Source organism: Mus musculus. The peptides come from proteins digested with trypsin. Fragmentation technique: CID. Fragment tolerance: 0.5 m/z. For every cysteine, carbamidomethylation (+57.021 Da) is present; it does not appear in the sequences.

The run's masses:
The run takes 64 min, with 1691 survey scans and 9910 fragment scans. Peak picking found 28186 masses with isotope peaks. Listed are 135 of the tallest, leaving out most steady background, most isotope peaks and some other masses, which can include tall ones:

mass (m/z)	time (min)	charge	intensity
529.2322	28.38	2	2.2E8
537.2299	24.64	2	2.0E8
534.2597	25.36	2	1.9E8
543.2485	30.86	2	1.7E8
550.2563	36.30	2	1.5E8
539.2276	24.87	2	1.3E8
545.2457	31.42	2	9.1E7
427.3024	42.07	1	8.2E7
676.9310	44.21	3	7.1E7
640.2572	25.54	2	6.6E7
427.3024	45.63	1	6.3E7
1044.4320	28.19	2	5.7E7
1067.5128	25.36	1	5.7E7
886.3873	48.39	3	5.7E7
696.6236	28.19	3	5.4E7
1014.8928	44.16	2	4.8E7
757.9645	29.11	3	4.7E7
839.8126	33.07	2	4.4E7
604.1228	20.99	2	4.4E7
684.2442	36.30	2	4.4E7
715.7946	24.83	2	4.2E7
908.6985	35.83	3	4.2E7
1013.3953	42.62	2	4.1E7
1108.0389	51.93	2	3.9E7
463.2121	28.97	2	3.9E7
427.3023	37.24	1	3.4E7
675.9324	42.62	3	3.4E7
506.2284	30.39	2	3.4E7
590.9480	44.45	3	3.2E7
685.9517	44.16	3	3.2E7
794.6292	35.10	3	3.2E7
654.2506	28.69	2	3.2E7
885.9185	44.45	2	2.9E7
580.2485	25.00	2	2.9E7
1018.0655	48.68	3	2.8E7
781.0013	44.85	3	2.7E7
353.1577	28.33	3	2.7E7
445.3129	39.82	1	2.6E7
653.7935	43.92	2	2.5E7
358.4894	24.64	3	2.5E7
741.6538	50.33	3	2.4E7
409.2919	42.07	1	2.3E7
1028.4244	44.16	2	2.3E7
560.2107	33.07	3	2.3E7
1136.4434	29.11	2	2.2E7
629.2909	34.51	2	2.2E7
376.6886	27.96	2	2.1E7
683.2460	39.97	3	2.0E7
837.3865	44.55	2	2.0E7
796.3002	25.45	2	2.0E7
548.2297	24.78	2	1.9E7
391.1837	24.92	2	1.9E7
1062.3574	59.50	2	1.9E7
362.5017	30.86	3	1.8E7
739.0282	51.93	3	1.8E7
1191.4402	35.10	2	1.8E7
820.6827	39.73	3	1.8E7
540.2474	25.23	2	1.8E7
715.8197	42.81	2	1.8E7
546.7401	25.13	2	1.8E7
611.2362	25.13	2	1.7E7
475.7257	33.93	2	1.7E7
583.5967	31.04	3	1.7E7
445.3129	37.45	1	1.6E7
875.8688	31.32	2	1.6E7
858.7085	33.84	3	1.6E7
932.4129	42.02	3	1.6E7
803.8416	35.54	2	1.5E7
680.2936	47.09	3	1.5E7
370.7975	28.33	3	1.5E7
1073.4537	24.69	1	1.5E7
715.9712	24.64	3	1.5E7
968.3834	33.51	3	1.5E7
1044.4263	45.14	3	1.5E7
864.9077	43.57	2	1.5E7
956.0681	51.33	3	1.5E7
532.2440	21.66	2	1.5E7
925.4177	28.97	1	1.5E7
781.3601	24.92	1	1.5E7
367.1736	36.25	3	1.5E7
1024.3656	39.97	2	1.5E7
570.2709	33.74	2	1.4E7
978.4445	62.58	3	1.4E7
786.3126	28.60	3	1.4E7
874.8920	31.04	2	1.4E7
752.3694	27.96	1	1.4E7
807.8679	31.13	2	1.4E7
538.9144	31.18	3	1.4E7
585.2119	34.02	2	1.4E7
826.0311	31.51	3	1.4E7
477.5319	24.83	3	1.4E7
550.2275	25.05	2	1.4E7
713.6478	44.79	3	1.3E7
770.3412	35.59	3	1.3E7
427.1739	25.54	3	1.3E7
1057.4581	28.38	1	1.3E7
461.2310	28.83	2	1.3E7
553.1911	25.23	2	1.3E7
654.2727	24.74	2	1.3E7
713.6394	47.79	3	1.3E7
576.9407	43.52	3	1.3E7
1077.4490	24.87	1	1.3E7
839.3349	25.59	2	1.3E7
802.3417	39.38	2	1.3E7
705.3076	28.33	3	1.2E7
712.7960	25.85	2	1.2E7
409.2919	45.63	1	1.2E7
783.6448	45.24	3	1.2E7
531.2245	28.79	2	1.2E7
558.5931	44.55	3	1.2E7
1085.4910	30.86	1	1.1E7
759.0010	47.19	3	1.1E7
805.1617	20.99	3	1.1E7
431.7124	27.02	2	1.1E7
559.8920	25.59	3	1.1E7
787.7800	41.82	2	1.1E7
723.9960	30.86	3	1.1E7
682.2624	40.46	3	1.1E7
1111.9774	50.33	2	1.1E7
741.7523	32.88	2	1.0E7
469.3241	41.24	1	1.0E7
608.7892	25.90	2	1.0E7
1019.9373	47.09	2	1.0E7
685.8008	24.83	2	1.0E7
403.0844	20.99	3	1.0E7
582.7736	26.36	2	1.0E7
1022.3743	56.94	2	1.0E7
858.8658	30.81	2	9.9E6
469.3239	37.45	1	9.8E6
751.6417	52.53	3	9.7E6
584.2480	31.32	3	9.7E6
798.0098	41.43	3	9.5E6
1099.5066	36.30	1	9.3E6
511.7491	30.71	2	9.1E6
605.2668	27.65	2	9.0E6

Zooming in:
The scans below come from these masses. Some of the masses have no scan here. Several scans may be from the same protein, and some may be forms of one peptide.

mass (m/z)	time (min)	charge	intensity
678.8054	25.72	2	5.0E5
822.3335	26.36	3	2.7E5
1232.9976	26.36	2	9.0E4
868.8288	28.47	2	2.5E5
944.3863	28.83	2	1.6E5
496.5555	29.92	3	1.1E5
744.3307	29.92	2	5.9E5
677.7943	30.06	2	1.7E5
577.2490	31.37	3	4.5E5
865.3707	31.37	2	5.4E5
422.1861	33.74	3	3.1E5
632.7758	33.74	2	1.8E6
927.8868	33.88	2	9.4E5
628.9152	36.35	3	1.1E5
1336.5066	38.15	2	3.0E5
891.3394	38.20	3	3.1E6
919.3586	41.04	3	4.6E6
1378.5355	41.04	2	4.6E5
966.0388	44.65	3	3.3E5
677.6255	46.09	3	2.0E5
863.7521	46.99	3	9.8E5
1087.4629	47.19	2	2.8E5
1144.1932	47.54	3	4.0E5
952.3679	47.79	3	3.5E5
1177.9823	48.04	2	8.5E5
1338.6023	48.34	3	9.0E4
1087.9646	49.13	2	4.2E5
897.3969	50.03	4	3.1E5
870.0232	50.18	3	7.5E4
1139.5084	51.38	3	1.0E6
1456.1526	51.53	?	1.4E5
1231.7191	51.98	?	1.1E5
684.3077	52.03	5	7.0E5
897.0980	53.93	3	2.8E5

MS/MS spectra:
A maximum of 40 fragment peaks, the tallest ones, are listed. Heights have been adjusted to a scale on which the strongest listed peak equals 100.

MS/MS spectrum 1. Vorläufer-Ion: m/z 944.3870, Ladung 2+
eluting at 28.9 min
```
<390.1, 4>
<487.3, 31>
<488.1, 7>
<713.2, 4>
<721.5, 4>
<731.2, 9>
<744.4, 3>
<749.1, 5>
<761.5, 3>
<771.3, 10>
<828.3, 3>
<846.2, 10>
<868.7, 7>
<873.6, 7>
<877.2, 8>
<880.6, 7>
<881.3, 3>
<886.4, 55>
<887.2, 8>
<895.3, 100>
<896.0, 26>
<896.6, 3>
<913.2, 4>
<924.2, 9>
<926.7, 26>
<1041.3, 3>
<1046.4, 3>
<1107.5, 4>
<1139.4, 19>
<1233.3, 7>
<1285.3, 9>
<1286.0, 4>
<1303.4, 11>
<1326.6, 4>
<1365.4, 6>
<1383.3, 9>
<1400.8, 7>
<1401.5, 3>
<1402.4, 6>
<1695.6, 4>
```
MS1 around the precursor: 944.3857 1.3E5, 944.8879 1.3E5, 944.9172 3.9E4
Potential peptides:
1. GGGSCSGSVGGGGS[Phospho]GSLPSQR (more likely than not)
2. GGGSCSGSVGGGGSGS[Phospho]LPSQR (less likely)
Source protein: Protein CASC3 (Casc3, Q8K3W3)
Peak assignments (first sequence): 895.3 = precursor-H3PO4++, 487.3 = y4, 1139.4 = y12, 1303.4 = b17-H3PO4, 846.2 = b11-NH3, 1383.3 = b17-H2O, 731.2 = b9-H2O, 1365.4 = y15-NH3, 749.1 = b9, 1695.6 = b20-H2O, 390.1 = y3, 1041.3 = y12-H3PO4, 1401.5 = b17, 1046.4 = b14-H3PO4, 744.4 = y7

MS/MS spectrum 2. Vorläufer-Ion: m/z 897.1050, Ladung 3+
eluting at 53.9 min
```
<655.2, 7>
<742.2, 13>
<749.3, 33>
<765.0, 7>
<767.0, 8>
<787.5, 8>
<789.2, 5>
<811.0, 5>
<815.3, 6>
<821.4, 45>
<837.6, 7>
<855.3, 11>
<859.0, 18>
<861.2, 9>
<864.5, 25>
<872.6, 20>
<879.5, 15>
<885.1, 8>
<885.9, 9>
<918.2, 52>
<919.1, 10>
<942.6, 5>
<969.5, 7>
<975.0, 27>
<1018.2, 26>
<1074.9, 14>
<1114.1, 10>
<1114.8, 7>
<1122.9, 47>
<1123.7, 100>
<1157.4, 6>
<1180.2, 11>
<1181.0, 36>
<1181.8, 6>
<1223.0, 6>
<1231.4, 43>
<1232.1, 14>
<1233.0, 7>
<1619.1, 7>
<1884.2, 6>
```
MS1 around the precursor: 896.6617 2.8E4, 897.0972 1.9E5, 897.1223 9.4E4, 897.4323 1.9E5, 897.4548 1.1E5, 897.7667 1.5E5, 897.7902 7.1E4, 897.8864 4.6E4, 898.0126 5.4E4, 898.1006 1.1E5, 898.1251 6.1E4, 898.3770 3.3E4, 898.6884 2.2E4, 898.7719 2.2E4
Potential peptides:
1. DITDPLSLNTCTDEAHVVLAS[Phospho]PLK (about even)
2. DITDPLSLNT[Phospho]CTDEAHVVLASPLK (less likely)
3. DITDPLSLNTCT[Phospho]DEAHVVLASPLK (less likely)
Source protein: 7SK snRNA methylphosphate capping enzyme (Mepce, Q8K3A9)
Peak assignments (first sequence): 918.2 = y16++, 1122.9 = y20++, 821.4 = y22+++, 1231.4 = y22++, 1181.0 = y21++, 749.3 = y20+++, 1018.2 = y18++, 864.5 = precursor-H3PO4+++, 859.0 = y23+++, 742.2 = b7, 855.3 = b8, 1114.1 = y20-H2O++, 861.2 = y15++, 787.5 = y21+++, 969.5 = b9, 655.2 = b6, 837.6 = b8-H2O, 1223.0 = b23-H3PO4++

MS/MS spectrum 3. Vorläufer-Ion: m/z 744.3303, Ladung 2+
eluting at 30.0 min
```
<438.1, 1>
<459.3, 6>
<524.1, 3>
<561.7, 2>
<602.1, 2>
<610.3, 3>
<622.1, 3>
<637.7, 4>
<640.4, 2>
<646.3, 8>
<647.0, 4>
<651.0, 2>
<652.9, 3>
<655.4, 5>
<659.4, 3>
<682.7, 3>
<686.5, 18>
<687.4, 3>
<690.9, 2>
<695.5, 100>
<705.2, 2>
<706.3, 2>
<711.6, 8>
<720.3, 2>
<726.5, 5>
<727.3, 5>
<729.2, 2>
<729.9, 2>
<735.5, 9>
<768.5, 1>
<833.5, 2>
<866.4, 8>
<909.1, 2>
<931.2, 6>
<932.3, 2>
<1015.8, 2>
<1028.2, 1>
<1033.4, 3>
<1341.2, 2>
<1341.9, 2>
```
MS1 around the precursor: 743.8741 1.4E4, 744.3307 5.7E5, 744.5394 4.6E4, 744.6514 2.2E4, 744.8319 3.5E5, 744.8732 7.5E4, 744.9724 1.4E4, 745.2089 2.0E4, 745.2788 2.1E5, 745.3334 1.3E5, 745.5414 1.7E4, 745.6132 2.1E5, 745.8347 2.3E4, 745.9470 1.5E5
Potential peptides:
1. LGNGLS[Phospho]PET[Phospho]PSKK (almost certain)
Source protein: GDNF-inducible zinc finger protein 1 (Gzf1, Q4VBD9)
Peak assignments: 695.5 = precursor-H3PO4++, 735.5 = precursor-H2O++, 866.4 = y7, 459.3 = y4, 931.2 = b9-H3PO4, 659.4 = y11++, 1033.4 = y8, 524.1 = b6-H3PO4, 610.3 = y11-H3PO4++, 932.3 = b9-H3PO4 M+1, 768.5 = y7-H3PO4

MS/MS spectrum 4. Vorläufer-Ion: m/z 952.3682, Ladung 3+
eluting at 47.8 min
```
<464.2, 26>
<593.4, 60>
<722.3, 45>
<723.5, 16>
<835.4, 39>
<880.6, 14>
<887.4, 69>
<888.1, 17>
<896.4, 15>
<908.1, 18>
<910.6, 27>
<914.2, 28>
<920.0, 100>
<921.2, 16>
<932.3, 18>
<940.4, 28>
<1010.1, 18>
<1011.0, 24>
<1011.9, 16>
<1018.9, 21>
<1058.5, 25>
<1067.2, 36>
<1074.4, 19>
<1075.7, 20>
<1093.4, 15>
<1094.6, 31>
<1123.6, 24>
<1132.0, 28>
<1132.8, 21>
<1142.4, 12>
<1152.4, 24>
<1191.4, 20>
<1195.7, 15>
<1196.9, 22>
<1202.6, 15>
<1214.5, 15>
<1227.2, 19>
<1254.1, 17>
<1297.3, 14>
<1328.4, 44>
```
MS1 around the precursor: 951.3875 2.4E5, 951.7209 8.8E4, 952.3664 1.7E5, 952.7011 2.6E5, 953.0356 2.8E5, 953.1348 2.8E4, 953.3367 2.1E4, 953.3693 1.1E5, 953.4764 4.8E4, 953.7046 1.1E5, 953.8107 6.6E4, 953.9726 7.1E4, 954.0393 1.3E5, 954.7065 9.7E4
Potential peptides:
1. SLSDATMLIHS[Phospho]S[Phospho]EEDEDLEEDSSR (more likely than not)
2. SLSDAT[Phospho]MLIHS[Phospho]SEEDEDLEEDSSR (less likely)
3. SLSDAT[Phospho]MLIHSS[Phospho]EEDEDLEEDSSR (less likely)
Source protein: Tyrosine-protein phosphatase non-receptor type (Ptpn21, G5E8J4)
Peak assignments (first sequence): 920.0 = precursor-H3PO4+++, 593.4 = y5, 722.3 = y6, 1328.4 = y22++, 835.4 = y7, 1067.2 = b18++, 1132.0 = b19++ or y18-H2O++, 464.2 = y4, 1058.5 = b18-H2O++, 1011.0 = b17++, 1196.9 = b20++, 1018.9 = y16++ or b18-H3PO4++, 1191.4 = y19++, 1075.7 = y17++, 1227.2 = y20++, 1254.1 = b21++, 723.5 = y6 M+1, 1297.3 = b22++, 1142.4 = y19-H3PO4++

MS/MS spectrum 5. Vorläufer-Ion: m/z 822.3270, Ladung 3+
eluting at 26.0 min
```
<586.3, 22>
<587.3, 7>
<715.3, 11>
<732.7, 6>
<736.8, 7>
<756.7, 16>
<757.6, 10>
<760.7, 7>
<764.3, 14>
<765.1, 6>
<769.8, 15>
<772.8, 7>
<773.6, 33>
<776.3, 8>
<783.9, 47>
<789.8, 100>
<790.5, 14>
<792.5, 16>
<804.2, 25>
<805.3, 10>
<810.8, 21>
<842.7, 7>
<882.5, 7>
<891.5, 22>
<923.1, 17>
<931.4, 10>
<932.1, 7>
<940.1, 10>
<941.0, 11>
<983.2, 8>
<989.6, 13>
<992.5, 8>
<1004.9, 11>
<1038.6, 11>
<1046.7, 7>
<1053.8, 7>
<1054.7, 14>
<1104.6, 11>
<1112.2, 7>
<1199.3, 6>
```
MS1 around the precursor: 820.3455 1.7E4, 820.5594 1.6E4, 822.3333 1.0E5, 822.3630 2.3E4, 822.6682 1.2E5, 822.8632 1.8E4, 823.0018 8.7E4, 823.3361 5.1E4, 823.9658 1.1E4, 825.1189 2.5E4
Potential peptides:
1. GTVTGERQS[Phospho]GDGQES[Phospho]TEPVENK (about even)
2. GTVTGERQSGDGQES[Phospho]T[Phospho]EPVENK (less likely)
3. GTVTGERQS[Phospho]GDGQEST[Phospho]EPVENK (less likely)
4. GTVT[Phospho]GERQSGDGQES[Phospho]TEPVENK (less likely)
Source protein: Protein CASC3 (Casc3, Q8K3W3), if the peptide is right
Peak assignments (first sequence): 789.8 = precursor-H3PO4+++, 891.5 = b17-H3PO4++, 586.3 = y5, 769.8 = y14-H3PO4++ or y20+++, 989.6 = b19-H3PO4++, 715.3 = y6, 1004.9 = y18-H3PO4++, 1104.6 = y19++, 1038.6 = b19++, 940.1 = b18-H3PO4++ or b17++, 931.4 = b17-H2O++, 983.2 = y8, 776.3 = b15-H3PO4++, 587.3 = y5 M+1, 736.8 = y19+++, 732.7 = b14-H2O++

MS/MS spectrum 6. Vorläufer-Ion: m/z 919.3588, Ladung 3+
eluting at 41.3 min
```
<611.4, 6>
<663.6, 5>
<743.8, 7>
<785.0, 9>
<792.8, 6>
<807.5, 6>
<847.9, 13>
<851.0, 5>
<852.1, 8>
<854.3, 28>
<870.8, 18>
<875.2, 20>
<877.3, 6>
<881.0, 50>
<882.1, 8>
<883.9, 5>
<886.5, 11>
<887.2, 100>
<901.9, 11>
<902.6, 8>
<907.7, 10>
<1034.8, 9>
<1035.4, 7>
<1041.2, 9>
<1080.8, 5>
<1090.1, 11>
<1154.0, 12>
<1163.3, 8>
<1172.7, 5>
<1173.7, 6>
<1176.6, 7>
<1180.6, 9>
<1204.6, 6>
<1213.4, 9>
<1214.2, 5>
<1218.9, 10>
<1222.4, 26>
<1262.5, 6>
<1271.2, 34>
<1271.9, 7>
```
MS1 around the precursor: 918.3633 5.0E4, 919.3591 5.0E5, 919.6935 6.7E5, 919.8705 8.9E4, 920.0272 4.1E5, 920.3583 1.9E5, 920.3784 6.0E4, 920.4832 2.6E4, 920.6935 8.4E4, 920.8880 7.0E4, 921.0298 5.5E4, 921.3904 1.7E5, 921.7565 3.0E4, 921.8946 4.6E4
Potential peptides:
1. SQS[Phospho]EEQSEASS[Phospho]EHLEQFTQSAEK (less likely)
2. SQSEEQS[Phospho]EASS[Phospho]EHLEQFTQSAEK (less likely)
3. SQS[Phospho]EEQSEASSEHLEQFTQS[Phospho]AEK (less likely)
4. SQSEEQS[Phospho]EASSEHLEQFTQS[Phospho]AEK (less likely)
Source protein: Soluble lamin-associated protein of 75 kDa (Fam169a, Q5XG69), if the peptide is right
Peak assignments (first sequence): 887.2 = precursor-H3PO4+++, 1271.2 = y21++, 847.9 = y21+++, 886.5 = y15++, 1180.6 = y10, 807.5 = y13++, 851.0 = y14++

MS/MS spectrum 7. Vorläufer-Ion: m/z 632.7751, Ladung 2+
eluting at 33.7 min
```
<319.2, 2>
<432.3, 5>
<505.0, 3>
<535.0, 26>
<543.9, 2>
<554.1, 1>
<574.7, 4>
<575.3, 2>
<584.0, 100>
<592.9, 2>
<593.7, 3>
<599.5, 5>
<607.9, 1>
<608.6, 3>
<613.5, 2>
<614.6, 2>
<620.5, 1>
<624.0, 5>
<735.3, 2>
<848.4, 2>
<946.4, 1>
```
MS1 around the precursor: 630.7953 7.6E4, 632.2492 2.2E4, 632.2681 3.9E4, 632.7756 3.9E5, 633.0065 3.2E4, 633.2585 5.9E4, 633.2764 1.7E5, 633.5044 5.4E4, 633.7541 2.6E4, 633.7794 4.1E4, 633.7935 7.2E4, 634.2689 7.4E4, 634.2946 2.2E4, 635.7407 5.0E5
Potential peptides:
1. SAGS[Phospho]RLT[Phospho]LSGR (about even)
2. S[Phospho]AGSRLT[Phospho]LSGR (less likely)
3. S[Phospho]AGS[Phospho]RLTLSGR (less likely)
Source protein: Atrial natriuretic peptide receptor 1 (Npr1, P18293)
Peak assignments (first sequence): 584.0 = precursor-H3PO4++, 432.3 = y4, 624.0 = precursor-H2O++, 505.0 = y9-H3PO4++, 735.3 = b7-H3PO4, 613.5 = y5, 319.2 = y3, 848.4 = b8-H3PO4, 946.4 = b8

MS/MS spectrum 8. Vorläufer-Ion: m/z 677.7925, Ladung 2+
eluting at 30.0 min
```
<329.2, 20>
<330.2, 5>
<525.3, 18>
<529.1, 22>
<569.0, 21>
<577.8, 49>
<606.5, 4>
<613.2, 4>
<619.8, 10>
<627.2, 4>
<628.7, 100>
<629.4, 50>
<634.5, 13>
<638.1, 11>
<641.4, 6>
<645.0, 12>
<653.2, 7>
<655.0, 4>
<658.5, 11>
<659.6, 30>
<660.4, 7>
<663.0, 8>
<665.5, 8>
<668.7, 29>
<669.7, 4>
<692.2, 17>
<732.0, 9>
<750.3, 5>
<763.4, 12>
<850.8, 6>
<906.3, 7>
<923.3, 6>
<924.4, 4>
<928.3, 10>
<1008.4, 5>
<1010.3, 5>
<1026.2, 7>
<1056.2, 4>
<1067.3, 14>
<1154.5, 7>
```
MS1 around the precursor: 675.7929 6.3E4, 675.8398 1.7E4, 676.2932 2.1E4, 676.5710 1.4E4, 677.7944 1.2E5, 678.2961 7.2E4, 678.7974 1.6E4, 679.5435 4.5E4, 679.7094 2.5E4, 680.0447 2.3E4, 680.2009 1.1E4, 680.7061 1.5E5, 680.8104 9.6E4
Potential peptides:
1. SLSGSCAS[Phospho]PVGPR (almost certain)
Source protein: ribonuclease III (Dicer1, F8VQ54)
Peak assignments: 628.7 = precursor-H3PO4++, 577.8 = y11++, 668.7 = precursor-H2O++, 329.2 = y3, 525.3 = y5, 692.2 = y6, 1067.3 = y10, 634.5 = y12++, 763.4 = y7, 928.3 = b10-H3PO4, 732.0 = b8-H3PO4, 665.5 = y7-H3PO4, 663.0 = b7, 906.3 = y8-NH3, 1026.2 = b10, 1154.5 = y11, 923.3 = y8, 1008.4 = b10-H2O, 1010.3 = y9, 924.4 = y8 M+1

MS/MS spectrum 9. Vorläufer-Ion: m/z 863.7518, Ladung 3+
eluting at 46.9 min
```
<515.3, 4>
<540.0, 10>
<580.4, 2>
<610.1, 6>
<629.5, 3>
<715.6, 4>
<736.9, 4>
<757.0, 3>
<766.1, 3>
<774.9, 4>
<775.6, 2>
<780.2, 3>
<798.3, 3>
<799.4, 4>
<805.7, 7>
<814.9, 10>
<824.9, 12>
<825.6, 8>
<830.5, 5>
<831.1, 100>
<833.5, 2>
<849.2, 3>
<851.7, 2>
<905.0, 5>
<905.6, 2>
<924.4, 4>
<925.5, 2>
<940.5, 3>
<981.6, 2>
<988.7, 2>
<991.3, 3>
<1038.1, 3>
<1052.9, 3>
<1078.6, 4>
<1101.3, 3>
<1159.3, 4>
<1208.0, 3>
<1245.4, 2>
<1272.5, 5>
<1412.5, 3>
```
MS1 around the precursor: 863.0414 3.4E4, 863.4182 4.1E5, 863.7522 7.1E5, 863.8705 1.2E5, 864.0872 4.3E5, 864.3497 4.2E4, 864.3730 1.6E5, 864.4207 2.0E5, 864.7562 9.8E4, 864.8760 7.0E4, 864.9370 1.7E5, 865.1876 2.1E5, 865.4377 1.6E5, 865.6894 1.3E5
Potential peptides:
1. GSGRSS[Phospho]PAPNPALAS[Phospho]PGPAQLQLVR isolated at M+1 (about even)
2. GS[Phospho]GRSSPAPNPALAS[Phospho]PGPAQLQLVR isolated at M+1 (less likely)
3. GSGRS[Phospho]SPAPNPALAS[Phospho]PGPAQLQLVR isolated at M+1 (less likely)
4. GSGRSS[Phospho]PAPN[Deamidated]PALAS[Phospho]PGPAQLQLVR (less likely)
Source protein: KN motif and ankyrin repeat domain-containing protein 3 (Kank3, Q9Z1P7)
Peak assignments (first sequence): 831.1 = precursor-H3PO4+++, 540.0 = y10++, 814.9 = y23+++, 1272.5 = b13, 905.0 = y17++, 515.3 = y4, 1159.3 = b12, 1078.6 = y10, 799.4 = y15++, 924.4 = y8, 1101.3 = b22++, 991.3 = b10, 1052.9 = b22-H3PO4++, 1412.5 = b15-H3PO4, 780.2 = b8, 925.5 = y8 M+1, 981.6 = y9

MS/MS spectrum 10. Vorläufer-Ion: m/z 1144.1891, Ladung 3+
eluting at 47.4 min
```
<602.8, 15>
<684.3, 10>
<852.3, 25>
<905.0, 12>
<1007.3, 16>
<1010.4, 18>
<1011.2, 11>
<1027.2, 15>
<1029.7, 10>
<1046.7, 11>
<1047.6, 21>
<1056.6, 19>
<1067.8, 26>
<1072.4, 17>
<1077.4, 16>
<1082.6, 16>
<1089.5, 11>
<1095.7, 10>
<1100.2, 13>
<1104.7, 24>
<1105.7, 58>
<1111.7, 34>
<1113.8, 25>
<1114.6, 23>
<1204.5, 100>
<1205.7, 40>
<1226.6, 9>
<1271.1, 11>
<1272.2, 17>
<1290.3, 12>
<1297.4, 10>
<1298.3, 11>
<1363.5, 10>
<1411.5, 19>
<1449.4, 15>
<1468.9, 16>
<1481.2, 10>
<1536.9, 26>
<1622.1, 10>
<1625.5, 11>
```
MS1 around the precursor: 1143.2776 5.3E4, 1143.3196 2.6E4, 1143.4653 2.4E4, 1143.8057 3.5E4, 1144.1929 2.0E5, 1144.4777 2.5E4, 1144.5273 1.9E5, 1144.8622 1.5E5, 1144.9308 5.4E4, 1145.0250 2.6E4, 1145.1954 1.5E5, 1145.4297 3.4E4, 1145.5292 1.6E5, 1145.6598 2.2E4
Potential peptides:
1. TSS[Phospho]DSALHTSVMNPNPQDTYPGPTPPSVLPSR (less likely)
2. TS[Phospho]SDSALHTSVMNPNPQDTYPGPTPPSVLPSR (less likely)
3. TSSDS[Phospho]ALHTSVMNPNPQDTYPGPTPPSVLPSR (less likely)
4. TSSDSALHTS[Phospho]VMNPNPQDTYPGPTPPSVLPSR (less likely)
Source protein: CREB-regulated transcription coactivator 2 (Crtc2, Q3U182), if the peptide is right
Peak assignments (first sequence): 1204.5 = y12, 1111.7 = precursor-H3PO4+++, 1067.8 = y20++, 1536.9 = b29++, 852.3 = y8, 1113.8 = b20++ or b21-H3PO4++, 1411.5 = b13, 1010.4 = y19++, 1468.9 = y14, 602.8 = y12++, 905.0 = y17++, 1290.3 = b24++, 1089.5 = y11-H2O, 1481.2 = y28++, 1297.4 = b12, 1622.1 = y30++, 684.3 = y13++

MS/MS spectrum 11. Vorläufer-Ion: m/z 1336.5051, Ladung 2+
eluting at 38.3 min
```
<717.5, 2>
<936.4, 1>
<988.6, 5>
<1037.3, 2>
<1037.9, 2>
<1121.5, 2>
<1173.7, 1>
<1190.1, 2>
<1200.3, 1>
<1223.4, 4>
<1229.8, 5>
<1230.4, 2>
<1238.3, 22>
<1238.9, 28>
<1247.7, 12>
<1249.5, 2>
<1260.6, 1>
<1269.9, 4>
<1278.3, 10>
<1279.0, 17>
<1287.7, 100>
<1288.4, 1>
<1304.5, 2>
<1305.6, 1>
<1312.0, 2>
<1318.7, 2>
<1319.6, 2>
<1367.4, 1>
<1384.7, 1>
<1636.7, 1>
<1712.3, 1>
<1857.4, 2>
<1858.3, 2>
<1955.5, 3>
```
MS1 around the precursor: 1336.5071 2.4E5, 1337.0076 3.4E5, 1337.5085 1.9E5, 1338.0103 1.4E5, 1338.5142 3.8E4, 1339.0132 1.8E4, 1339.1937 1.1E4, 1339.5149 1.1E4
Potential peptides:
1. [Gln->pyro-Glu]-QNGSNDS[Phospho]DRYS[Phospho]DNDEDSKIELK (about even)
2. [Gln->pyro-Glu]-QNGSNDSDRY[Phospho]S[Phospho]DNDEDSKIELK (less likely)
3. [Gln->pyro-Glu]-QNGS[Phospho]NDSDRYS[Phospho]DNDEDSKIELK (less likely)
Source protein: Lamina-associated polypeptide 2, isoforms beta/delta/epsilon/gamma (Tmpo, Q61029)
Peak assignments (first sequence): 1287.7 = precursor-H3PO4++, 988.6 = y16-H3PO4++, 1955.5 = b16, 1037.3 = b9, 717.5 = y6, 1367.4 = b11

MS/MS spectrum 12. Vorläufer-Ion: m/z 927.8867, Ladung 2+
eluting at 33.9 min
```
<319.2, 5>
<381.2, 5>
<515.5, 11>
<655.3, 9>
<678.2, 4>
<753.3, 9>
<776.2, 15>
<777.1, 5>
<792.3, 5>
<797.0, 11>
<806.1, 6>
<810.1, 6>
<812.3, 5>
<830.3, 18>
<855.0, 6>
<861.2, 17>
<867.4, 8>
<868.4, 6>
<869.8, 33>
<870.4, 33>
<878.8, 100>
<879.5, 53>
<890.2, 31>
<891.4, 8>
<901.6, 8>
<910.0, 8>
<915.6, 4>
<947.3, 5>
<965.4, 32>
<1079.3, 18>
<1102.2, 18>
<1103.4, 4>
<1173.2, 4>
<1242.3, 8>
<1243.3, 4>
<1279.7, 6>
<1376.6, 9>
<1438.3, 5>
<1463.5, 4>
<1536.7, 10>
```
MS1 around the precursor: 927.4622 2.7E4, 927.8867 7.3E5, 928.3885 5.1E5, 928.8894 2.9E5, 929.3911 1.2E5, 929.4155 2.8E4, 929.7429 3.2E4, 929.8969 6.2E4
Potential peptides:
1. SHSS[Phospho]PSLNPDAS[Phospho]PVTAK (about even)
2. S[Phospho]HSSPSLNPDAS[Phospho]PVTAK (less likely)
3. SHS[Phospho]SPSLNPDAS[Phospho]PVTAK (less likely)
Source protein: PH and SEC7 domain-containing protein 3 (Psd3, Q2PFD7)
Peak assignments (first sequence): 878.8 = precursor-H3PO4++, 965.4 = y9, 890.2 = b8, 1079.3 = y10, 1102.2 = b10, 776.2 = b7, 515.5 = y5, 1536.7 = b14, 1376.6 = y13, 655.3 = y7-H3PO4, 753.3 = y7, 1242.3 = b12-H3PO4, 867.4 = y9-H3PO4, 855.0 = b16++, 1279.7 = y12, 806.1 = b16-H3PO4++, 777.1 = b7 M+1, 947.3 = y9-H2O, 792.3 = b8-H3PO4, 381.2 = b4-H3PO4, 319.2 = y3, 678.2 = b7-H3PO4, 1243.3 = b12-H3PO4 M+1, 1173.2 = b11, 1103.4 = b10 M+1

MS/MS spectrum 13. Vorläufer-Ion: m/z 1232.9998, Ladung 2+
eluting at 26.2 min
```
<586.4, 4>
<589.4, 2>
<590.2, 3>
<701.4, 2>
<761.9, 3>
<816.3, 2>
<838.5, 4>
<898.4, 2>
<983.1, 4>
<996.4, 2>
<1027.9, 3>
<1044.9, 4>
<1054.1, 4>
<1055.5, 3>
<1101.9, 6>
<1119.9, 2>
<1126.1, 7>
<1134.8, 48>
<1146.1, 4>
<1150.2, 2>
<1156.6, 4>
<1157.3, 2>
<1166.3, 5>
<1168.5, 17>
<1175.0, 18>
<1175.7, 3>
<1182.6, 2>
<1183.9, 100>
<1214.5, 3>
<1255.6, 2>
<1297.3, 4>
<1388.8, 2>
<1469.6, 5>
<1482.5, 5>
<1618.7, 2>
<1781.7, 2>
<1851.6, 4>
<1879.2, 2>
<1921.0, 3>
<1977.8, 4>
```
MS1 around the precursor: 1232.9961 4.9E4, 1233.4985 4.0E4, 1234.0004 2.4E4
Potential peptides:
1. GTVTGERQS[Phospho]GDGQES[Phospho]TEPVENK (more likely than not)
2. GTVTGERQS[Phospho]GDGQEST[Phospho]EPVENK (less likely)
Source protein: Protein CASC3 (Casc3, Q8K3W3)
Peak assignments (first sequence): 1183.9 = precursor-H3PO4++, 1168.5 = b11, 1482.5 = b14, 1469.6 = y13, 586.4 = y5, 1977.8 = b19-H3PO4, 1055.5 = y19-H3PO4++, 996.4 = b9, 701.4 = b7, 1781.7 = b17-H3PO4, 898.4 = b9-H3PO4, 1255.6 = b13-H3PO4, 1618.7 = y14-H2O, 816.3 = y7

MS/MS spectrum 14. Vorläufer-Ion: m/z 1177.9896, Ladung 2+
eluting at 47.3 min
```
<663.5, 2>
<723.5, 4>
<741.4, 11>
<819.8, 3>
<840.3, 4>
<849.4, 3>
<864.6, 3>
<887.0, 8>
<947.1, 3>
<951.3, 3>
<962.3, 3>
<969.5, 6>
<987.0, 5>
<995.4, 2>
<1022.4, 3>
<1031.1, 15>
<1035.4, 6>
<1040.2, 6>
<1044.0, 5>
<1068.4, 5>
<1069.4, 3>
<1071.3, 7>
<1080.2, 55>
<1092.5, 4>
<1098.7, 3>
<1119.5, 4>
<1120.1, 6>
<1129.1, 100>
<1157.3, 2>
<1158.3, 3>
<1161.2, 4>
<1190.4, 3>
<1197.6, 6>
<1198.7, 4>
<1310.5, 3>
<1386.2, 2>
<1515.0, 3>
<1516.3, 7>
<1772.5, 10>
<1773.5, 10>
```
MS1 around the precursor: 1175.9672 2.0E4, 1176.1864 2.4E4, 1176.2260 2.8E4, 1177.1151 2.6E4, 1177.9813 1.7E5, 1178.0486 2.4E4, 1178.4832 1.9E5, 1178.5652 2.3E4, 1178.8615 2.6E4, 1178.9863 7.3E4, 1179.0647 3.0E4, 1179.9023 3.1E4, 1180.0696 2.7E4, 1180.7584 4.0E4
Potential peptides:
1. AVDS[Phospho]S[Phospho]S[Phospho]EEIEVEVPVVDRR (highly likely)
Source protein: Soluble lamin-associated protein of 75 kDa (Fam169a, Q5XG69)
Peak assignments: 1129.1 = precursor-H3PO4++, 741.4 = y6, 1516.3 = b13-H3PO4, 1197.6 = y10, 1035.4 = y16++, 969.5 = y8, 1044.0 = y17-H3PO4++, 840.3 = y7, 723.5 = y6-H2O, 1198.7 = y10 M+1, 947.1 = b8-H3PO4, 1158.3 = b9, 1386.2 = b11

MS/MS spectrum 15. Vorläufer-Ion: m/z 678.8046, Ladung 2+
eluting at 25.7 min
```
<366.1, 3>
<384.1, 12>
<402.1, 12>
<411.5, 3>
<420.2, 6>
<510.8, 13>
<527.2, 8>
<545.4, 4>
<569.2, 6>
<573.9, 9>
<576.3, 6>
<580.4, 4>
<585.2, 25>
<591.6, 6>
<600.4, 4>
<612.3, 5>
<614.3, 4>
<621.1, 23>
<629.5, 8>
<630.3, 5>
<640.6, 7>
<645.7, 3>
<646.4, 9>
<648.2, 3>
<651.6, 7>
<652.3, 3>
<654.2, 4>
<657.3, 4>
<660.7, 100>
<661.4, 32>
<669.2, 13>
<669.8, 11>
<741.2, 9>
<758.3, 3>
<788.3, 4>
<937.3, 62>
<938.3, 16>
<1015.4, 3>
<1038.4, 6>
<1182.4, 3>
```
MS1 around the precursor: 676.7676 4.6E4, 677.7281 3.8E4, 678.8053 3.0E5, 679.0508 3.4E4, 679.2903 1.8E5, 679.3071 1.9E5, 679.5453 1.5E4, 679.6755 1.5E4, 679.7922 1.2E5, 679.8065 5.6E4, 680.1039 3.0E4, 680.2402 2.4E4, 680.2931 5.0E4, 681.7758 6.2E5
Potential peptides:
1. SSGSTPVTAASS[Phospho]PK (highly likely)
2. SSGSTPVTAAS[Phospho]SPK (less likely)
Source protein: Proliferation marker protein Ki-67 (Mki67, E9PVX6)
Peak assignments (first sequence): 937.3 = y9, 938.3 = y9 M+1, 510.8 = y10-H2O++, 402.1 = b5-H2O, 669.8 = precursor-H2O++, 741.2 = y7, 1038.4 = y10, 569.2 = y5, 788.3 = b9, 1015.4 = b12-H3PO4

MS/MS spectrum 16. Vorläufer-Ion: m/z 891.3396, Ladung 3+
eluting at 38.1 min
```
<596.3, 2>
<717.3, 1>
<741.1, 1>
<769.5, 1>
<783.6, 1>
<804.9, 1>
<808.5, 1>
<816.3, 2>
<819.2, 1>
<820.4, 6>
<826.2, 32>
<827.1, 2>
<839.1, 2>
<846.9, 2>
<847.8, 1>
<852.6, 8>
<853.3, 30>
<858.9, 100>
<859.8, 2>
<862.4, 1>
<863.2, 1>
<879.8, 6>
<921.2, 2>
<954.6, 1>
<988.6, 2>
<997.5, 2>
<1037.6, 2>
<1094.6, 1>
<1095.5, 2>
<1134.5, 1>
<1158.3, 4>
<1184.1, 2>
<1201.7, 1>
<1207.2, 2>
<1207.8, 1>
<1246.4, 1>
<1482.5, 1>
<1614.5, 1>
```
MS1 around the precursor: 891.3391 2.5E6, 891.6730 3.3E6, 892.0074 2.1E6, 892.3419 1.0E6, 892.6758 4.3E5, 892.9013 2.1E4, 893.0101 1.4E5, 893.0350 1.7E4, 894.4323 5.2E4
Potential peptides:
1. [Gln->pyro-Glu]-QNGS[Phospho]NDSDRYS[Phospho]DNDEDSKIELK (less likely)
2. [Gln->pyro-Glu]-QNGS[Phospho]NDS[Phospho]DRYSDNDEDSKIELK (less likely)
3. [Gln->pyro-Glu]-QNGSNDS[Phospho]DRYS[Phospho]DNDEDSKIELK (less likely)
4. [Gln->pyro-Glu]-QNGS[Phospho]NDSDRYSDNDEDS[Phospho]KIELK (less likely)
Source protein: Lamina-associated polypeptide 2, isoforms beta/delta/epsilon/gamma (Tmpo, Q61029), if the peptide is right
Peak assignments (first sequence): 858.9 = precursor-H3PO4+++, 853.3 = a8, 1158.3 = b20-H3PO4++, 988.6 = y16-H2O++, 596.3 = y10++, 921.2 = b15++

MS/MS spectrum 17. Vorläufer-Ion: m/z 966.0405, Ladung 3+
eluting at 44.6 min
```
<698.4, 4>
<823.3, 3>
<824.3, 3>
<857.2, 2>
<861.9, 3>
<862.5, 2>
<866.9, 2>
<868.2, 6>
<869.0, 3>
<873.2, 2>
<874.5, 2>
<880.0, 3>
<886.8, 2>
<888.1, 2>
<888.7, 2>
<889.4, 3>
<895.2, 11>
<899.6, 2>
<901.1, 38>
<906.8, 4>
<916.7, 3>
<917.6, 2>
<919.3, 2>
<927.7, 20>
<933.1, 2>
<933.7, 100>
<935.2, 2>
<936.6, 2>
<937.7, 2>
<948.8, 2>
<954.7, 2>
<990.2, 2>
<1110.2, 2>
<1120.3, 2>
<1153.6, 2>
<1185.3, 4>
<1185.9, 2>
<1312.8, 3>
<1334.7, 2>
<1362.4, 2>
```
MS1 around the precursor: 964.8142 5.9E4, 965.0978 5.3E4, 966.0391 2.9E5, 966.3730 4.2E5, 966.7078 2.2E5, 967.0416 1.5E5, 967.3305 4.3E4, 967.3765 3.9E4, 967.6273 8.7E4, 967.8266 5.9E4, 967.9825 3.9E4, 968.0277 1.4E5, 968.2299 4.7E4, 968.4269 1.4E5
Potential peptides: none found

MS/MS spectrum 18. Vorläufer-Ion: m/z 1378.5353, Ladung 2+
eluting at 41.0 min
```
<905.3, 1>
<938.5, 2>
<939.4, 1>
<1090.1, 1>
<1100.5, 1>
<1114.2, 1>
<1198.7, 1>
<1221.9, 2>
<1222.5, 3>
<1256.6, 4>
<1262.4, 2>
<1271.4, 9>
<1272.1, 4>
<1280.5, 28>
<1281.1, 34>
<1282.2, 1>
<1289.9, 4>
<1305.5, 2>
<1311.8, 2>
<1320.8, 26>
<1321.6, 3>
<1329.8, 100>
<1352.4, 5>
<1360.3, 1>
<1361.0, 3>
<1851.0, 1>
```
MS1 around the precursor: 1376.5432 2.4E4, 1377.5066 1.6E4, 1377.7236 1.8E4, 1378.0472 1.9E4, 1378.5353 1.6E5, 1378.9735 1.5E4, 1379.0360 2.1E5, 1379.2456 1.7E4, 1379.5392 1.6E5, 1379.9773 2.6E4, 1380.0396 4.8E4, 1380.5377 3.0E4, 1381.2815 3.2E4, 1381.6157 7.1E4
Potential peptides:
1. SQSEEQSEAS[Phospho]S[Phospho]EHLEQFTQSAEK (less likely)
2. SQSEEQSEAS[Phospho]SEHLEQFTQS[Phospho]AEK (less likely)
3. SQSEEQSEASS[Phospho]EHLEQFTQS[Phospho]AEK (less likely)
Source protein: Soluble lamin-associated protein of 75 kDa (Fam169a, Q5XG69), if the peptide is right
Peak assignments (first sequence): 1329.8 = precursor-H3PO4++, 1271.4 = y21++, 1256.6 = b22-H3PO4++, 1305.5 = b22++, 938.5 = y8, 905.3 = b8, 939.4 = y8 M+1

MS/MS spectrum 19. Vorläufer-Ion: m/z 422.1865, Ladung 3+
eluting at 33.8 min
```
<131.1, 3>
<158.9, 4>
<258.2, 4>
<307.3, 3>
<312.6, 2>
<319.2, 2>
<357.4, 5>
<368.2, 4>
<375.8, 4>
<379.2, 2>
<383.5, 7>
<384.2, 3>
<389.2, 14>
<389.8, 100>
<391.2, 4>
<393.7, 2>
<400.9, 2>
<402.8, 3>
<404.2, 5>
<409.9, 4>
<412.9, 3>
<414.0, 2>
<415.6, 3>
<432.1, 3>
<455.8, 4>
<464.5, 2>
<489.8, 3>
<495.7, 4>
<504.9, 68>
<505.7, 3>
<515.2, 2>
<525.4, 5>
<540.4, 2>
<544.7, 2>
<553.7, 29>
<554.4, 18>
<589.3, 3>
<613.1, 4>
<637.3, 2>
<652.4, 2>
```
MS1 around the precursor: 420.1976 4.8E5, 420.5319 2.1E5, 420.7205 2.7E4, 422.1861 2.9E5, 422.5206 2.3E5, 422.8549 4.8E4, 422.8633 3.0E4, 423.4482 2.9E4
Potential peptides:
1. SAGS[Phospho]RLT[Phospho]LSGR (almost certain)
Source protein: Atrial natriuretic peptide receptor 1 (Npr1, P18293)
Peak assignments: 389.8 = precursor-H3PO4+++, 504.9 = y9-H3PO4++, 553.7 = y9++, 368.2 = b7-H3PO4++, 258.2 = y5-H3PO4++, 158.9 = b2, 613.1 = y5, 589.3 = y10++, 432.1 = y4, 319.2 = y3, 515.2 = y5-H3PO4

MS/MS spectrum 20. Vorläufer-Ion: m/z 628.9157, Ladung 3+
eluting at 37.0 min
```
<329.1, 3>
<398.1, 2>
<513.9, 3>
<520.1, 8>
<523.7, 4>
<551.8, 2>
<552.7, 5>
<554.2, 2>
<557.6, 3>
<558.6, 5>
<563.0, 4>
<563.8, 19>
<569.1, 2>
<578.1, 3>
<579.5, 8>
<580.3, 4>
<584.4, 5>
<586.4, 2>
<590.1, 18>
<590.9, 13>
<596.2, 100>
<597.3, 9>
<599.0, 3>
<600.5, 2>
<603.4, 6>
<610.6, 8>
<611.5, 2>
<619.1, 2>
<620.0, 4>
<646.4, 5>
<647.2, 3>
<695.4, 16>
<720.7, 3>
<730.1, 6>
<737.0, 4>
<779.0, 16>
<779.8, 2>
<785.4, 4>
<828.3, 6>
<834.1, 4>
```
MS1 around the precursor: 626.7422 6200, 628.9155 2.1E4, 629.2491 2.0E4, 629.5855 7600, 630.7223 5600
Potential peptides:
1. GGDVS[Phospho]PSPYSSSS[Phospho]WRR (less likely)
2. GGDVS[Phospho]PSPYSSS[Phospho]SWRR (less likely)
3. GGDVS[Phospho]PSPYSS[Phospho]SSWRR (less likely)
4. GGDVS[Phospho]PS[Phospho]PYSSSSWRR (less likely)
Source protein: Cyclin-dependent kinase 13 (Cdk13, Q69ZA1)
Peak assignments (first sequence): 596.2 = precursor-H3PO4+++, 779.0 = y12++, 695.4 = y11++, 828.3 = y13++, 603.4 = y9++, 646.4 = y11-H3PO4++, 329.1 = b4, 586.4 = y4-H3PO4

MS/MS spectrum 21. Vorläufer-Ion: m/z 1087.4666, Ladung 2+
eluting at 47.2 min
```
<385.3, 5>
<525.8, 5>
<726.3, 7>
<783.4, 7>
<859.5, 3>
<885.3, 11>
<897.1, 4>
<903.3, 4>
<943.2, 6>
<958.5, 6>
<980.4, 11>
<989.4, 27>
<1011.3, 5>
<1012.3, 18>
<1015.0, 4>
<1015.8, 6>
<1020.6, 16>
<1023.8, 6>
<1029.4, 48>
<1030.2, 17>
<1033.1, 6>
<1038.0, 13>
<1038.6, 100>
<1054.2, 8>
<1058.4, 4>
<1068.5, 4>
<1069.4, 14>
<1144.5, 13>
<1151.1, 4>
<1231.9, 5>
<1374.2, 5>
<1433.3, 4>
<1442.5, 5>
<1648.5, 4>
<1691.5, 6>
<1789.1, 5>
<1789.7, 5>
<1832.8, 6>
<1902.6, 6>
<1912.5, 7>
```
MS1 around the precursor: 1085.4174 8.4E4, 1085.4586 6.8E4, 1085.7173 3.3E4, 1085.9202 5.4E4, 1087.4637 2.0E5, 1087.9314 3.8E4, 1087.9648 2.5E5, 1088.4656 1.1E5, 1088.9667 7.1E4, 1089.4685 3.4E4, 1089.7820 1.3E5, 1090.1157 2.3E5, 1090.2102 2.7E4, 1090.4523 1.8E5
Potential peptides:
1. RSS[Phospho]DSGLCSPPGS[Phospho]PLMLPR (less likely)
2. RS[Phospho]SDSGLCSPPGS[Phospho]PLMLPR (less likely)
3. RSSDS[Phospho]GLCSPPGS[Phospho]PLMLPR (less likely)
Source protein: Mitogen-activated protein kinase kinase kinase 21 (Map3k21, Q8VDG6)
Peak assignments (first sequence): 1038.6 = precursor-H3PO4++, 1029.4 = b10-H3PO4, 1012.3 = b9-H2O, 1030.2 = b9, 1144.5 = y10, 783.4 = b7, 726.3 = y6, 1902.6 = b17, 1832.8 = y17-H3PO4, 1691.5 = b16-H3PO4, 943.2 = b8, 1789.7 = b16, 385.3 = y3, 1648.5 = y15

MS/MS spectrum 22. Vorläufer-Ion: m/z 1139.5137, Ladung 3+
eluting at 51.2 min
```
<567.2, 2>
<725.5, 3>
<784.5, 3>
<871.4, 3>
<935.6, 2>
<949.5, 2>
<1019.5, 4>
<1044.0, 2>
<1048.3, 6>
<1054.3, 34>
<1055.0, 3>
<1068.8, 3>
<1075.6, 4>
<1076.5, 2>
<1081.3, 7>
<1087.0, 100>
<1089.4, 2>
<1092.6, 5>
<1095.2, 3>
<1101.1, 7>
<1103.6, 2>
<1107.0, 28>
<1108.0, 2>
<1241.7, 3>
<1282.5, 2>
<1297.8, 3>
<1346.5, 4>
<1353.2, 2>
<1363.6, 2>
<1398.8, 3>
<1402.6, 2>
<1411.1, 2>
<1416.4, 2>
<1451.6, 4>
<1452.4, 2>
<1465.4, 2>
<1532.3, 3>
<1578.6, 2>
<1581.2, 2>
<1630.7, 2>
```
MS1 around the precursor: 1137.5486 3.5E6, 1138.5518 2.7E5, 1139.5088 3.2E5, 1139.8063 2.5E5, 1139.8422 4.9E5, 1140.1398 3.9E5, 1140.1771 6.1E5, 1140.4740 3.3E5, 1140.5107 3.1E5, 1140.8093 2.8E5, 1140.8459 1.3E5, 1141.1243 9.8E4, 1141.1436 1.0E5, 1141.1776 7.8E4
Potential peptides:
1. SAPPAGDEPLAETES[Phospho]ES[Phospho]EAELAGFSPVVDVKK (less likely)
2. SAPPAGDEPLAET[Phospho]ES[Phospho]ESEAELAGFSPVVDVKK (less likely)
3. SAPPAGDEPLAET[Phospho]ESES[Phospho]EAELAGFSPVVDVKK (less likely)
4. SAPPAGDEPLAETESES[Phospho]EAELAGFS[Phospho]PVVDVKK (less likely)
Source protein: Reticulophagy regulator 2 (Retreg2, Q6NS82), if the peptide is right
Peak assignments (first sequence): 1087.0 = y30+++ or b21-H3PO4++, 1054.3 = y30-H3PO4+++ or y29+++, 1107.0 = precursor-H3PO4+++, 1092.6 = y20-H3PO4++, 1346.5 = y24++, 1075.6 = y10, 1532.3 = y29-H3PO4++, 784.5 = y7, 871.4 = y8, 725.5 = b8, 1076.5 = y10 M+1

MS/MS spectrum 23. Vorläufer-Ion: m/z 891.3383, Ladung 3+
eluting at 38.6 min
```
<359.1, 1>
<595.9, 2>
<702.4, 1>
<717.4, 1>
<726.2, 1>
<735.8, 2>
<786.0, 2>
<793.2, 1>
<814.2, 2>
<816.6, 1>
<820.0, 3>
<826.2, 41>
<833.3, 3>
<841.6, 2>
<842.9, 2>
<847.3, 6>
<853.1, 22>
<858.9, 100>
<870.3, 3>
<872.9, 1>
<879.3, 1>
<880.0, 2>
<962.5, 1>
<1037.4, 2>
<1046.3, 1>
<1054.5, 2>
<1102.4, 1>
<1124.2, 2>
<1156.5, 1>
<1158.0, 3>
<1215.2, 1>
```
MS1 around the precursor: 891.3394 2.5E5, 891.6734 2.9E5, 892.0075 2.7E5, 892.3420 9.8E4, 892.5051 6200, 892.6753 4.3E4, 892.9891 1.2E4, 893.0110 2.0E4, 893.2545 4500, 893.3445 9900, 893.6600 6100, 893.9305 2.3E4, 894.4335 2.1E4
Potential peptides:
1. [Gln->pyro-Glu]-QNGS[Phospho]NDSDRYS[Phospho]DNDEDSKIELK (less likely)
2. [Gln->pyro-Glu]-QNGSNDS[Phospho]DRYS[Phospho]DNDEDSKIELK (less likely)
3. [Gln->pyro-Glu]-QNGS[Phospho]NDSDRYSDNDEDS[Phospho]KIELK (less likely)
4. [Gln->pyro-Glu]-QNGSNDSDRY[Phospho]S[Phospho]DNDEDSKIELK (less likely)
Source protein: Lamina-associated polypeptide 2, isoforms beta/delta/epsilon/gamma (Tmpo, Q61029), if the peptide is right
Peak assignments (first sequence): 858.9 = precursor-H3PO4+++, 853.1 = a8, 1158.0 = b20-H3PO4++, 842.9 = b21+++

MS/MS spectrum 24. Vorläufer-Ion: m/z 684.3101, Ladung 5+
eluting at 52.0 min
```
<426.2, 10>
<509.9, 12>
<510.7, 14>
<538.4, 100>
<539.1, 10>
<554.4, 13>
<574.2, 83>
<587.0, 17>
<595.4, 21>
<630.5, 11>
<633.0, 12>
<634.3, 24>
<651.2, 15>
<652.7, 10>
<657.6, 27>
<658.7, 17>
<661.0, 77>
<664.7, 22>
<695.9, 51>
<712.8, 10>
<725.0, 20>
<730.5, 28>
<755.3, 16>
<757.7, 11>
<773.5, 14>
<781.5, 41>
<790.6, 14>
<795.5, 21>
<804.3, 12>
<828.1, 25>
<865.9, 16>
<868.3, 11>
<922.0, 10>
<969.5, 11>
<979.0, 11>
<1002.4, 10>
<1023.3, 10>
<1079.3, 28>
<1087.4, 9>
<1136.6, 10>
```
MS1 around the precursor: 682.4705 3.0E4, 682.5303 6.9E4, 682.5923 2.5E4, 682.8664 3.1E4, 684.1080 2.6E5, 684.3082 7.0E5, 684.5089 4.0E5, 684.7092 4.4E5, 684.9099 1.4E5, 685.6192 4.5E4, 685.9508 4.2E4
Potential peptides:
1. S[Phospho]APPAGDEPLAETES[Phospho]ESEAELAGFSPVVDVKK isolated at M+1 (about even)
2. S[Phospho]APPAGDEPLAETESES[Phospho]EAELAGFSPVVDVKK isolated at M+1 (less likely)
3. SAPPAGDEPLAET[Phospho]ES[Phospho]ESEAELAGFSPVVDVKK isolated at M+1 (less likely)
4. S[Phospho]APPAGDEPLAET[Phospho]ESESEAELAGFSPVVDVKK isolated at M+1 (less likely)
Source protein: Reticulophagy regulator 2 (Retreg2, Q6NS82), if the peptide is right
Peak assignments (first sequence): 538.4 = y10++, 574.2 = y11++, 730.5 = y14++, 1079.3 = b20++, 664.7 = precursor-H3PO4^5, 804.3 = b9-H3PO4, 509.9 = y9++, 630.5 = y12++

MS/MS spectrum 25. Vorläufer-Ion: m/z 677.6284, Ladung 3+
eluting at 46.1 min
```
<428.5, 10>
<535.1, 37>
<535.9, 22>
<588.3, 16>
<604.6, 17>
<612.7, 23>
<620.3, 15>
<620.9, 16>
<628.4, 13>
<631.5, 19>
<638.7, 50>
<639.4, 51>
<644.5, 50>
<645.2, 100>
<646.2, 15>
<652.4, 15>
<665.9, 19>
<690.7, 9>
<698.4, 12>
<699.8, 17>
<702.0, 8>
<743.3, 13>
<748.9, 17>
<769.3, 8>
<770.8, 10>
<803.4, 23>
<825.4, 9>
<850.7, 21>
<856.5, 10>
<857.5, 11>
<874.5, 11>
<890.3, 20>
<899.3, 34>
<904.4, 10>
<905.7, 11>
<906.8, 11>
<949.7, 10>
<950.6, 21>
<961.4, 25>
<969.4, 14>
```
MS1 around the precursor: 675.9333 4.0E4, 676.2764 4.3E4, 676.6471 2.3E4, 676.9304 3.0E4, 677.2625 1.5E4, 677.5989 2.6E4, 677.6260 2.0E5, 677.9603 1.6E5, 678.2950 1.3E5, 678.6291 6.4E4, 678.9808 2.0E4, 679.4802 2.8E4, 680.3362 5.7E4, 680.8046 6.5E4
Potential peptides:
1. HGS[Phospho]GPNIILTGDSS[Phospho]PGFSK (highly likely)
2. HGS[Phospho]GPNIILTGDS[Phospho]SPGFSK (less likely)
Source protein: CREB-regulated transcription coactivator 2 (Crtc2, Q3U182)
Peak assignments (first sequence): 645.2 = precursor-H3PO4+++, 535.1 = y5, 899.3 = b17++, 961.4 = y9, 699.8 = b14-H3PO4++, 588.3 = y11++, 969.4 = b9, 743.3 = b7, 904.4 = y8, 856.5 = b8

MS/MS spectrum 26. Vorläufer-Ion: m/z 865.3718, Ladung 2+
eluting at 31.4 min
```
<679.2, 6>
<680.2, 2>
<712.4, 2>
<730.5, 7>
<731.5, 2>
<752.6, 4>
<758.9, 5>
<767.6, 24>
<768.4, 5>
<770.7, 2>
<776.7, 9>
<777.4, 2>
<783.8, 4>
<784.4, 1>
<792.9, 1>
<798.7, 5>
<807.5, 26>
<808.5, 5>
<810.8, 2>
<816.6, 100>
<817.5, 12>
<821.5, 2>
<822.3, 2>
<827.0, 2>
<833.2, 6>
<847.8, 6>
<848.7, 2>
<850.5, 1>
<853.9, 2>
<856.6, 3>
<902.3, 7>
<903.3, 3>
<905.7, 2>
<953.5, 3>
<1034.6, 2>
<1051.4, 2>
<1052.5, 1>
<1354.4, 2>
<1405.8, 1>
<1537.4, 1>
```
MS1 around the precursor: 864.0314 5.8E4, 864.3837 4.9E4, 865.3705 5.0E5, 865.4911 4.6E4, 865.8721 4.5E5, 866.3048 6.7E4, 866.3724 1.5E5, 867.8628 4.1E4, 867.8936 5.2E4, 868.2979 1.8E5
Potential peptides:
1. [Gln->pyro-Glu]-QRS[Phospho]PFPGS[Phospho]PEQTKK (highly likely)
Source protein: tRNA (guanine-N(7)-)-methyltransferase non-catalytic subunit WDR4 (Wdr4, Q9EP82)
Peak assignments: 816.6 = precursor-H3PO4++, 730.5 = y6, 902.3 = b8-H3PO4, 833.2 = b7, 679.2 = b5, 903.3 = b8-H3PO4 M+1, 953.5 = y9-H3PO4, 712.4 = y6-H2O, 731.5 = y6 M+1, 680.2 = b5 M+1

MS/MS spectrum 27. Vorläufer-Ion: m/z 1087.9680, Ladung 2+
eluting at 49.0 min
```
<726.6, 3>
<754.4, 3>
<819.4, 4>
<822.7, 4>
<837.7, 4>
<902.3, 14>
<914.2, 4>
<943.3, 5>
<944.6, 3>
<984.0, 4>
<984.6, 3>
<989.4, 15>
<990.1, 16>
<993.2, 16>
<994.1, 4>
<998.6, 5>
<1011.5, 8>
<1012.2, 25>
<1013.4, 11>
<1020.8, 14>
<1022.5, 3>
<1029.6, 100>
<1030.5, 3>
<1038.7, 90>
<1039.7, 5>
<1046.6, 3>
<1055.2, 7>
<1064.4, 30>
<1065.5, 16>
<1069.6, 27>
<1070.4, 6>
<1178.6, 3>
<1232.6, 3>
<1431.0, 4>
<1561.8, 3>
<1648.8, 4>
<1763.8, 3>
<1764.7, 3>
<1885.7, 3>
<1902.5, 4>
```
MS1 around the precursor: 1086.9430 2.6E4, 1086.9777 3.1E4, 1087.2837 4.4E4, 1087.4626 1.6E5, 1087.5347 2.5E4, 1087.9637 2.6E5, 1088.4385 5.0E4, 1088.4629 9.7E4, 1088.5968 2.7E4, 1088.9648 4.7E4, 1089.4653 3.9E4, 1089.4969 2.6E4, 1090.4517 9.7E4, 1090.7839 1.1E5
Potential peptides:
1. RS[Phospho]SDSGLCSPPGS[Phospho]PLMLPR isolated at M+1 (less likely)
2. RSS[Phospho]DSGLCSPPGS[Phospho]PLMLPR isolated at M+1 (less likely)
3. RS[Phospho]SDSGLCS[Phospho]PPGSPLMLPR isolated at M+1 (less likely)
4. RSS[Phospho]DSGLCS[Phospho]PPGSPLMLPR isolated at M+1 (less likely)
Source protein: Mitogen-activated protein kinase kinase kinase 21 (Map3k21, Q8VDG6), if the peptide is right
Peak assignments (first sequence): 1029.6 = b10-H3PO4, 1038.7 = precursor-H3PO4++, 1012.2 = b9-H2O, 943.3 = b8, 1648.8 = y15, 726.6 = y6, 1764.7 = y16 M+1, 1046.6 = y10-H3PO4, 1763.8 = y16, 1885.7 = b17-NH3, 1561.8 = y14

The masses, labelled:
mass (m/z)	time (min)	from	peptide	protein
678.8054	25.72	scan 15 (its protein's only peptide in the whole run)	SSGSTPVTAASS[Phospho]PK (site uncertain)	Mki67 (rests on one peptide)
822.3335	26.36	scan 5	GTVTGERQS[Phospho]GDGQES[Phospho]TEPVENK (only a guess)	Casc3, if the peptide is right
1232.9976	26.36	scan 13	GTVTGERQS[Phospho]GDGQES[Phospho]TEPVENK (site uncertain)	Casc3
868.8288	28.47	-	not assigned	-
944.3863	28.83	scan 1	GGGSCSGSVGGGGS[Phospho]GSLPSQR (site uncertain)	Casc3
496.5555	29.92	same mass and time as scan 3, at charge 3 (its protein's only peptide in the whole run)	LGNGLS[Phospho]PET[Phospho]PSKK	Gzf1 (rests on one peptide)
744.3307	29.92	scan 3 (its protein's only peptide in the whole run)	LGNGLS[Phospho]PET[Phospho]PSKK	Gzf1 (rests on one peptide)
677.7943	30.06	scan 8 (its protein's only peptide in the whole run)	SLSGSCAS[Phospho]PVGPR	Dicer1 (rests on one peptide)
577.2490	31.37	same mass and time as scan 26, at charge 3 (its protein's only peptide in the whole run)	[Gln->pyro-Glu]-QRS[Phospho]PFPGS[Phospho]PEQTKK	Wdr4 (rests on one peptide)
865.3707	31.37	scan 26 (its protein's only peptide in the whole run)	[Gln->pyro-Glu]-QRS[Phospho]PFPGS[Phospho]PEQTKK	Wdr4 (rests on one peptide)
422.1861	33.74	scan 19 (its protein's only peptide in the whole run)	SAGS[Phospho]RLT[Phospho]LSGR	Npr1 (rests on one peptide)
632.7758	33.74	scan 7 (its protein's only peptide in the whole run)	SAGS[Phospho]RLT[Phospho]LSGR (site uncertain)	Npr1 (rests on one peptide)
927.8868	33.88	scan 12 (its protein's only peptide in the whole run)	SHSS[Phospho]PSLNPDAS[Phospho]PVTAK (site uncertain)	Psd3 (rests on one peptide)
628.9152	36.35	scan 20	GGDVS[Phospho]PSPYSSSS[Phospho]WRR (site uncertain)	Cdk13
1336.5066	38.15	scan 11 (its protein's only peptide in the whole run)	[Gln->pyro-Glu]-QNGSNDS[Phospho]DRYS[Phospho]DNDEDSKIELK (site uncertain)	Tmpo (rests on one peptide)
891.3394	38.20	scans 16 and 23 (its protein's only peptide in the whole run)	[Gln->pyro-Glu]-QNGS[Phospho]NDSDRYS[Phospho]DNDEDSKIELK (only a guess)	Tmpo, if the peptide is right (rests on one peptide)
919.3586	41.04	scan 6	SQS[Phospho]EEQSEASS[Phospho]EHLEQFTQSAEK (only a guess)	Fam169a, if the peptide is right
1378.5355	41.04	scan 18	SQSEEQSEAS[Phospho]S[Phospho]EHLEQFTQSAEK (only a guess)	Fam169a, if the peptide is right
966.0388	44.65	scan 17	not assigned	-
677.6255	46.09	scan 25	HGS[Phospho]GPNIILTGDSS[Phospho]PGFSK (site uncertain)	Crtc2
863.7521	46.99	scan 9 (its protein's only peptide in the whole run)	GSGRSS[Phospho]PAPNPALAS[Phospho]PGPAQLQLVR isolated at M+1 (modification uncertain)	Kank3 (rests on one peptide)
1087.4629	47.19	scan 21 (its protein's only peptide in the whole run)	RSS[Phospho]DSGLCSPPGS[Phospho]PLMLPR (site uncertain)	Map3k21 (rests on one peptide)
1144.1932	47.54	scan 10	TSS[Phospho]DSALHTSVMNPNPQDTYPGPTPPSVLPSR (only a guess)	Crtc2, if the peptide is right
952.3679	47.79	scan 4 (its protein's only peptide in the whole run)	SLSDATMLIHS[Phospho]S[Phospho]EEDEDLEEDSSR (site uncertain)	Ptpn21 (rests on one peptide)
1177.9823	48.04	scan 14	AVDS[Phospho]S[Phospho]S[Phospho]EEIEVEVPVVDRR	Fam169a
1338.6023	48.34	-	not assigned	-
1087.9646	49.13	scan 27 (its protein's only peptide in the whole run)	RS[Phospho]SDSGLCSPPGS[Phospho]PLMLPR isolated at M+1 (only a guess)	Map3k21, if the peptide is right (rests on one peptide)
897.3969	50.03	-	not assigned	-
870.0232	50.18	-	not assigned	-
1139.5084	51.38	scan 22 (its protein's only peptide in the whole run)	SAPPAGDEPLAETES[Phospho]ES[Phospho]EAELAGFSPVVDVKK (only a guess)	Retreg2, if the peptide is right (rests on one peptide)
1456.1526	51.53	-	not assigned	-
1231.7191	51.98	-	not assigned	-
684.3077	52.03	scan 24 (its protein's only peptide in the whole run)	S[Phospho]APPAGDEPLAETES[Phospho]ESEAELAGFSPVVDVKK isolated at M+1 (only a guess)	Retreg2, if the peptide is right (rests on one peptide)
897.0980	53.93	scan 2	DITDPLSLNTCTDEAHVVLAS[Phospho]PLK (site uncertain)	Mepce

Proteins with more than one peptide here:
- Scans 1 and 13: 2 peptides of Protein CASC3 (Casc3, Q8K3W3). These scans cover residues 31-51 and 137-158 of its 698 residues. Scan 5 may belong here too.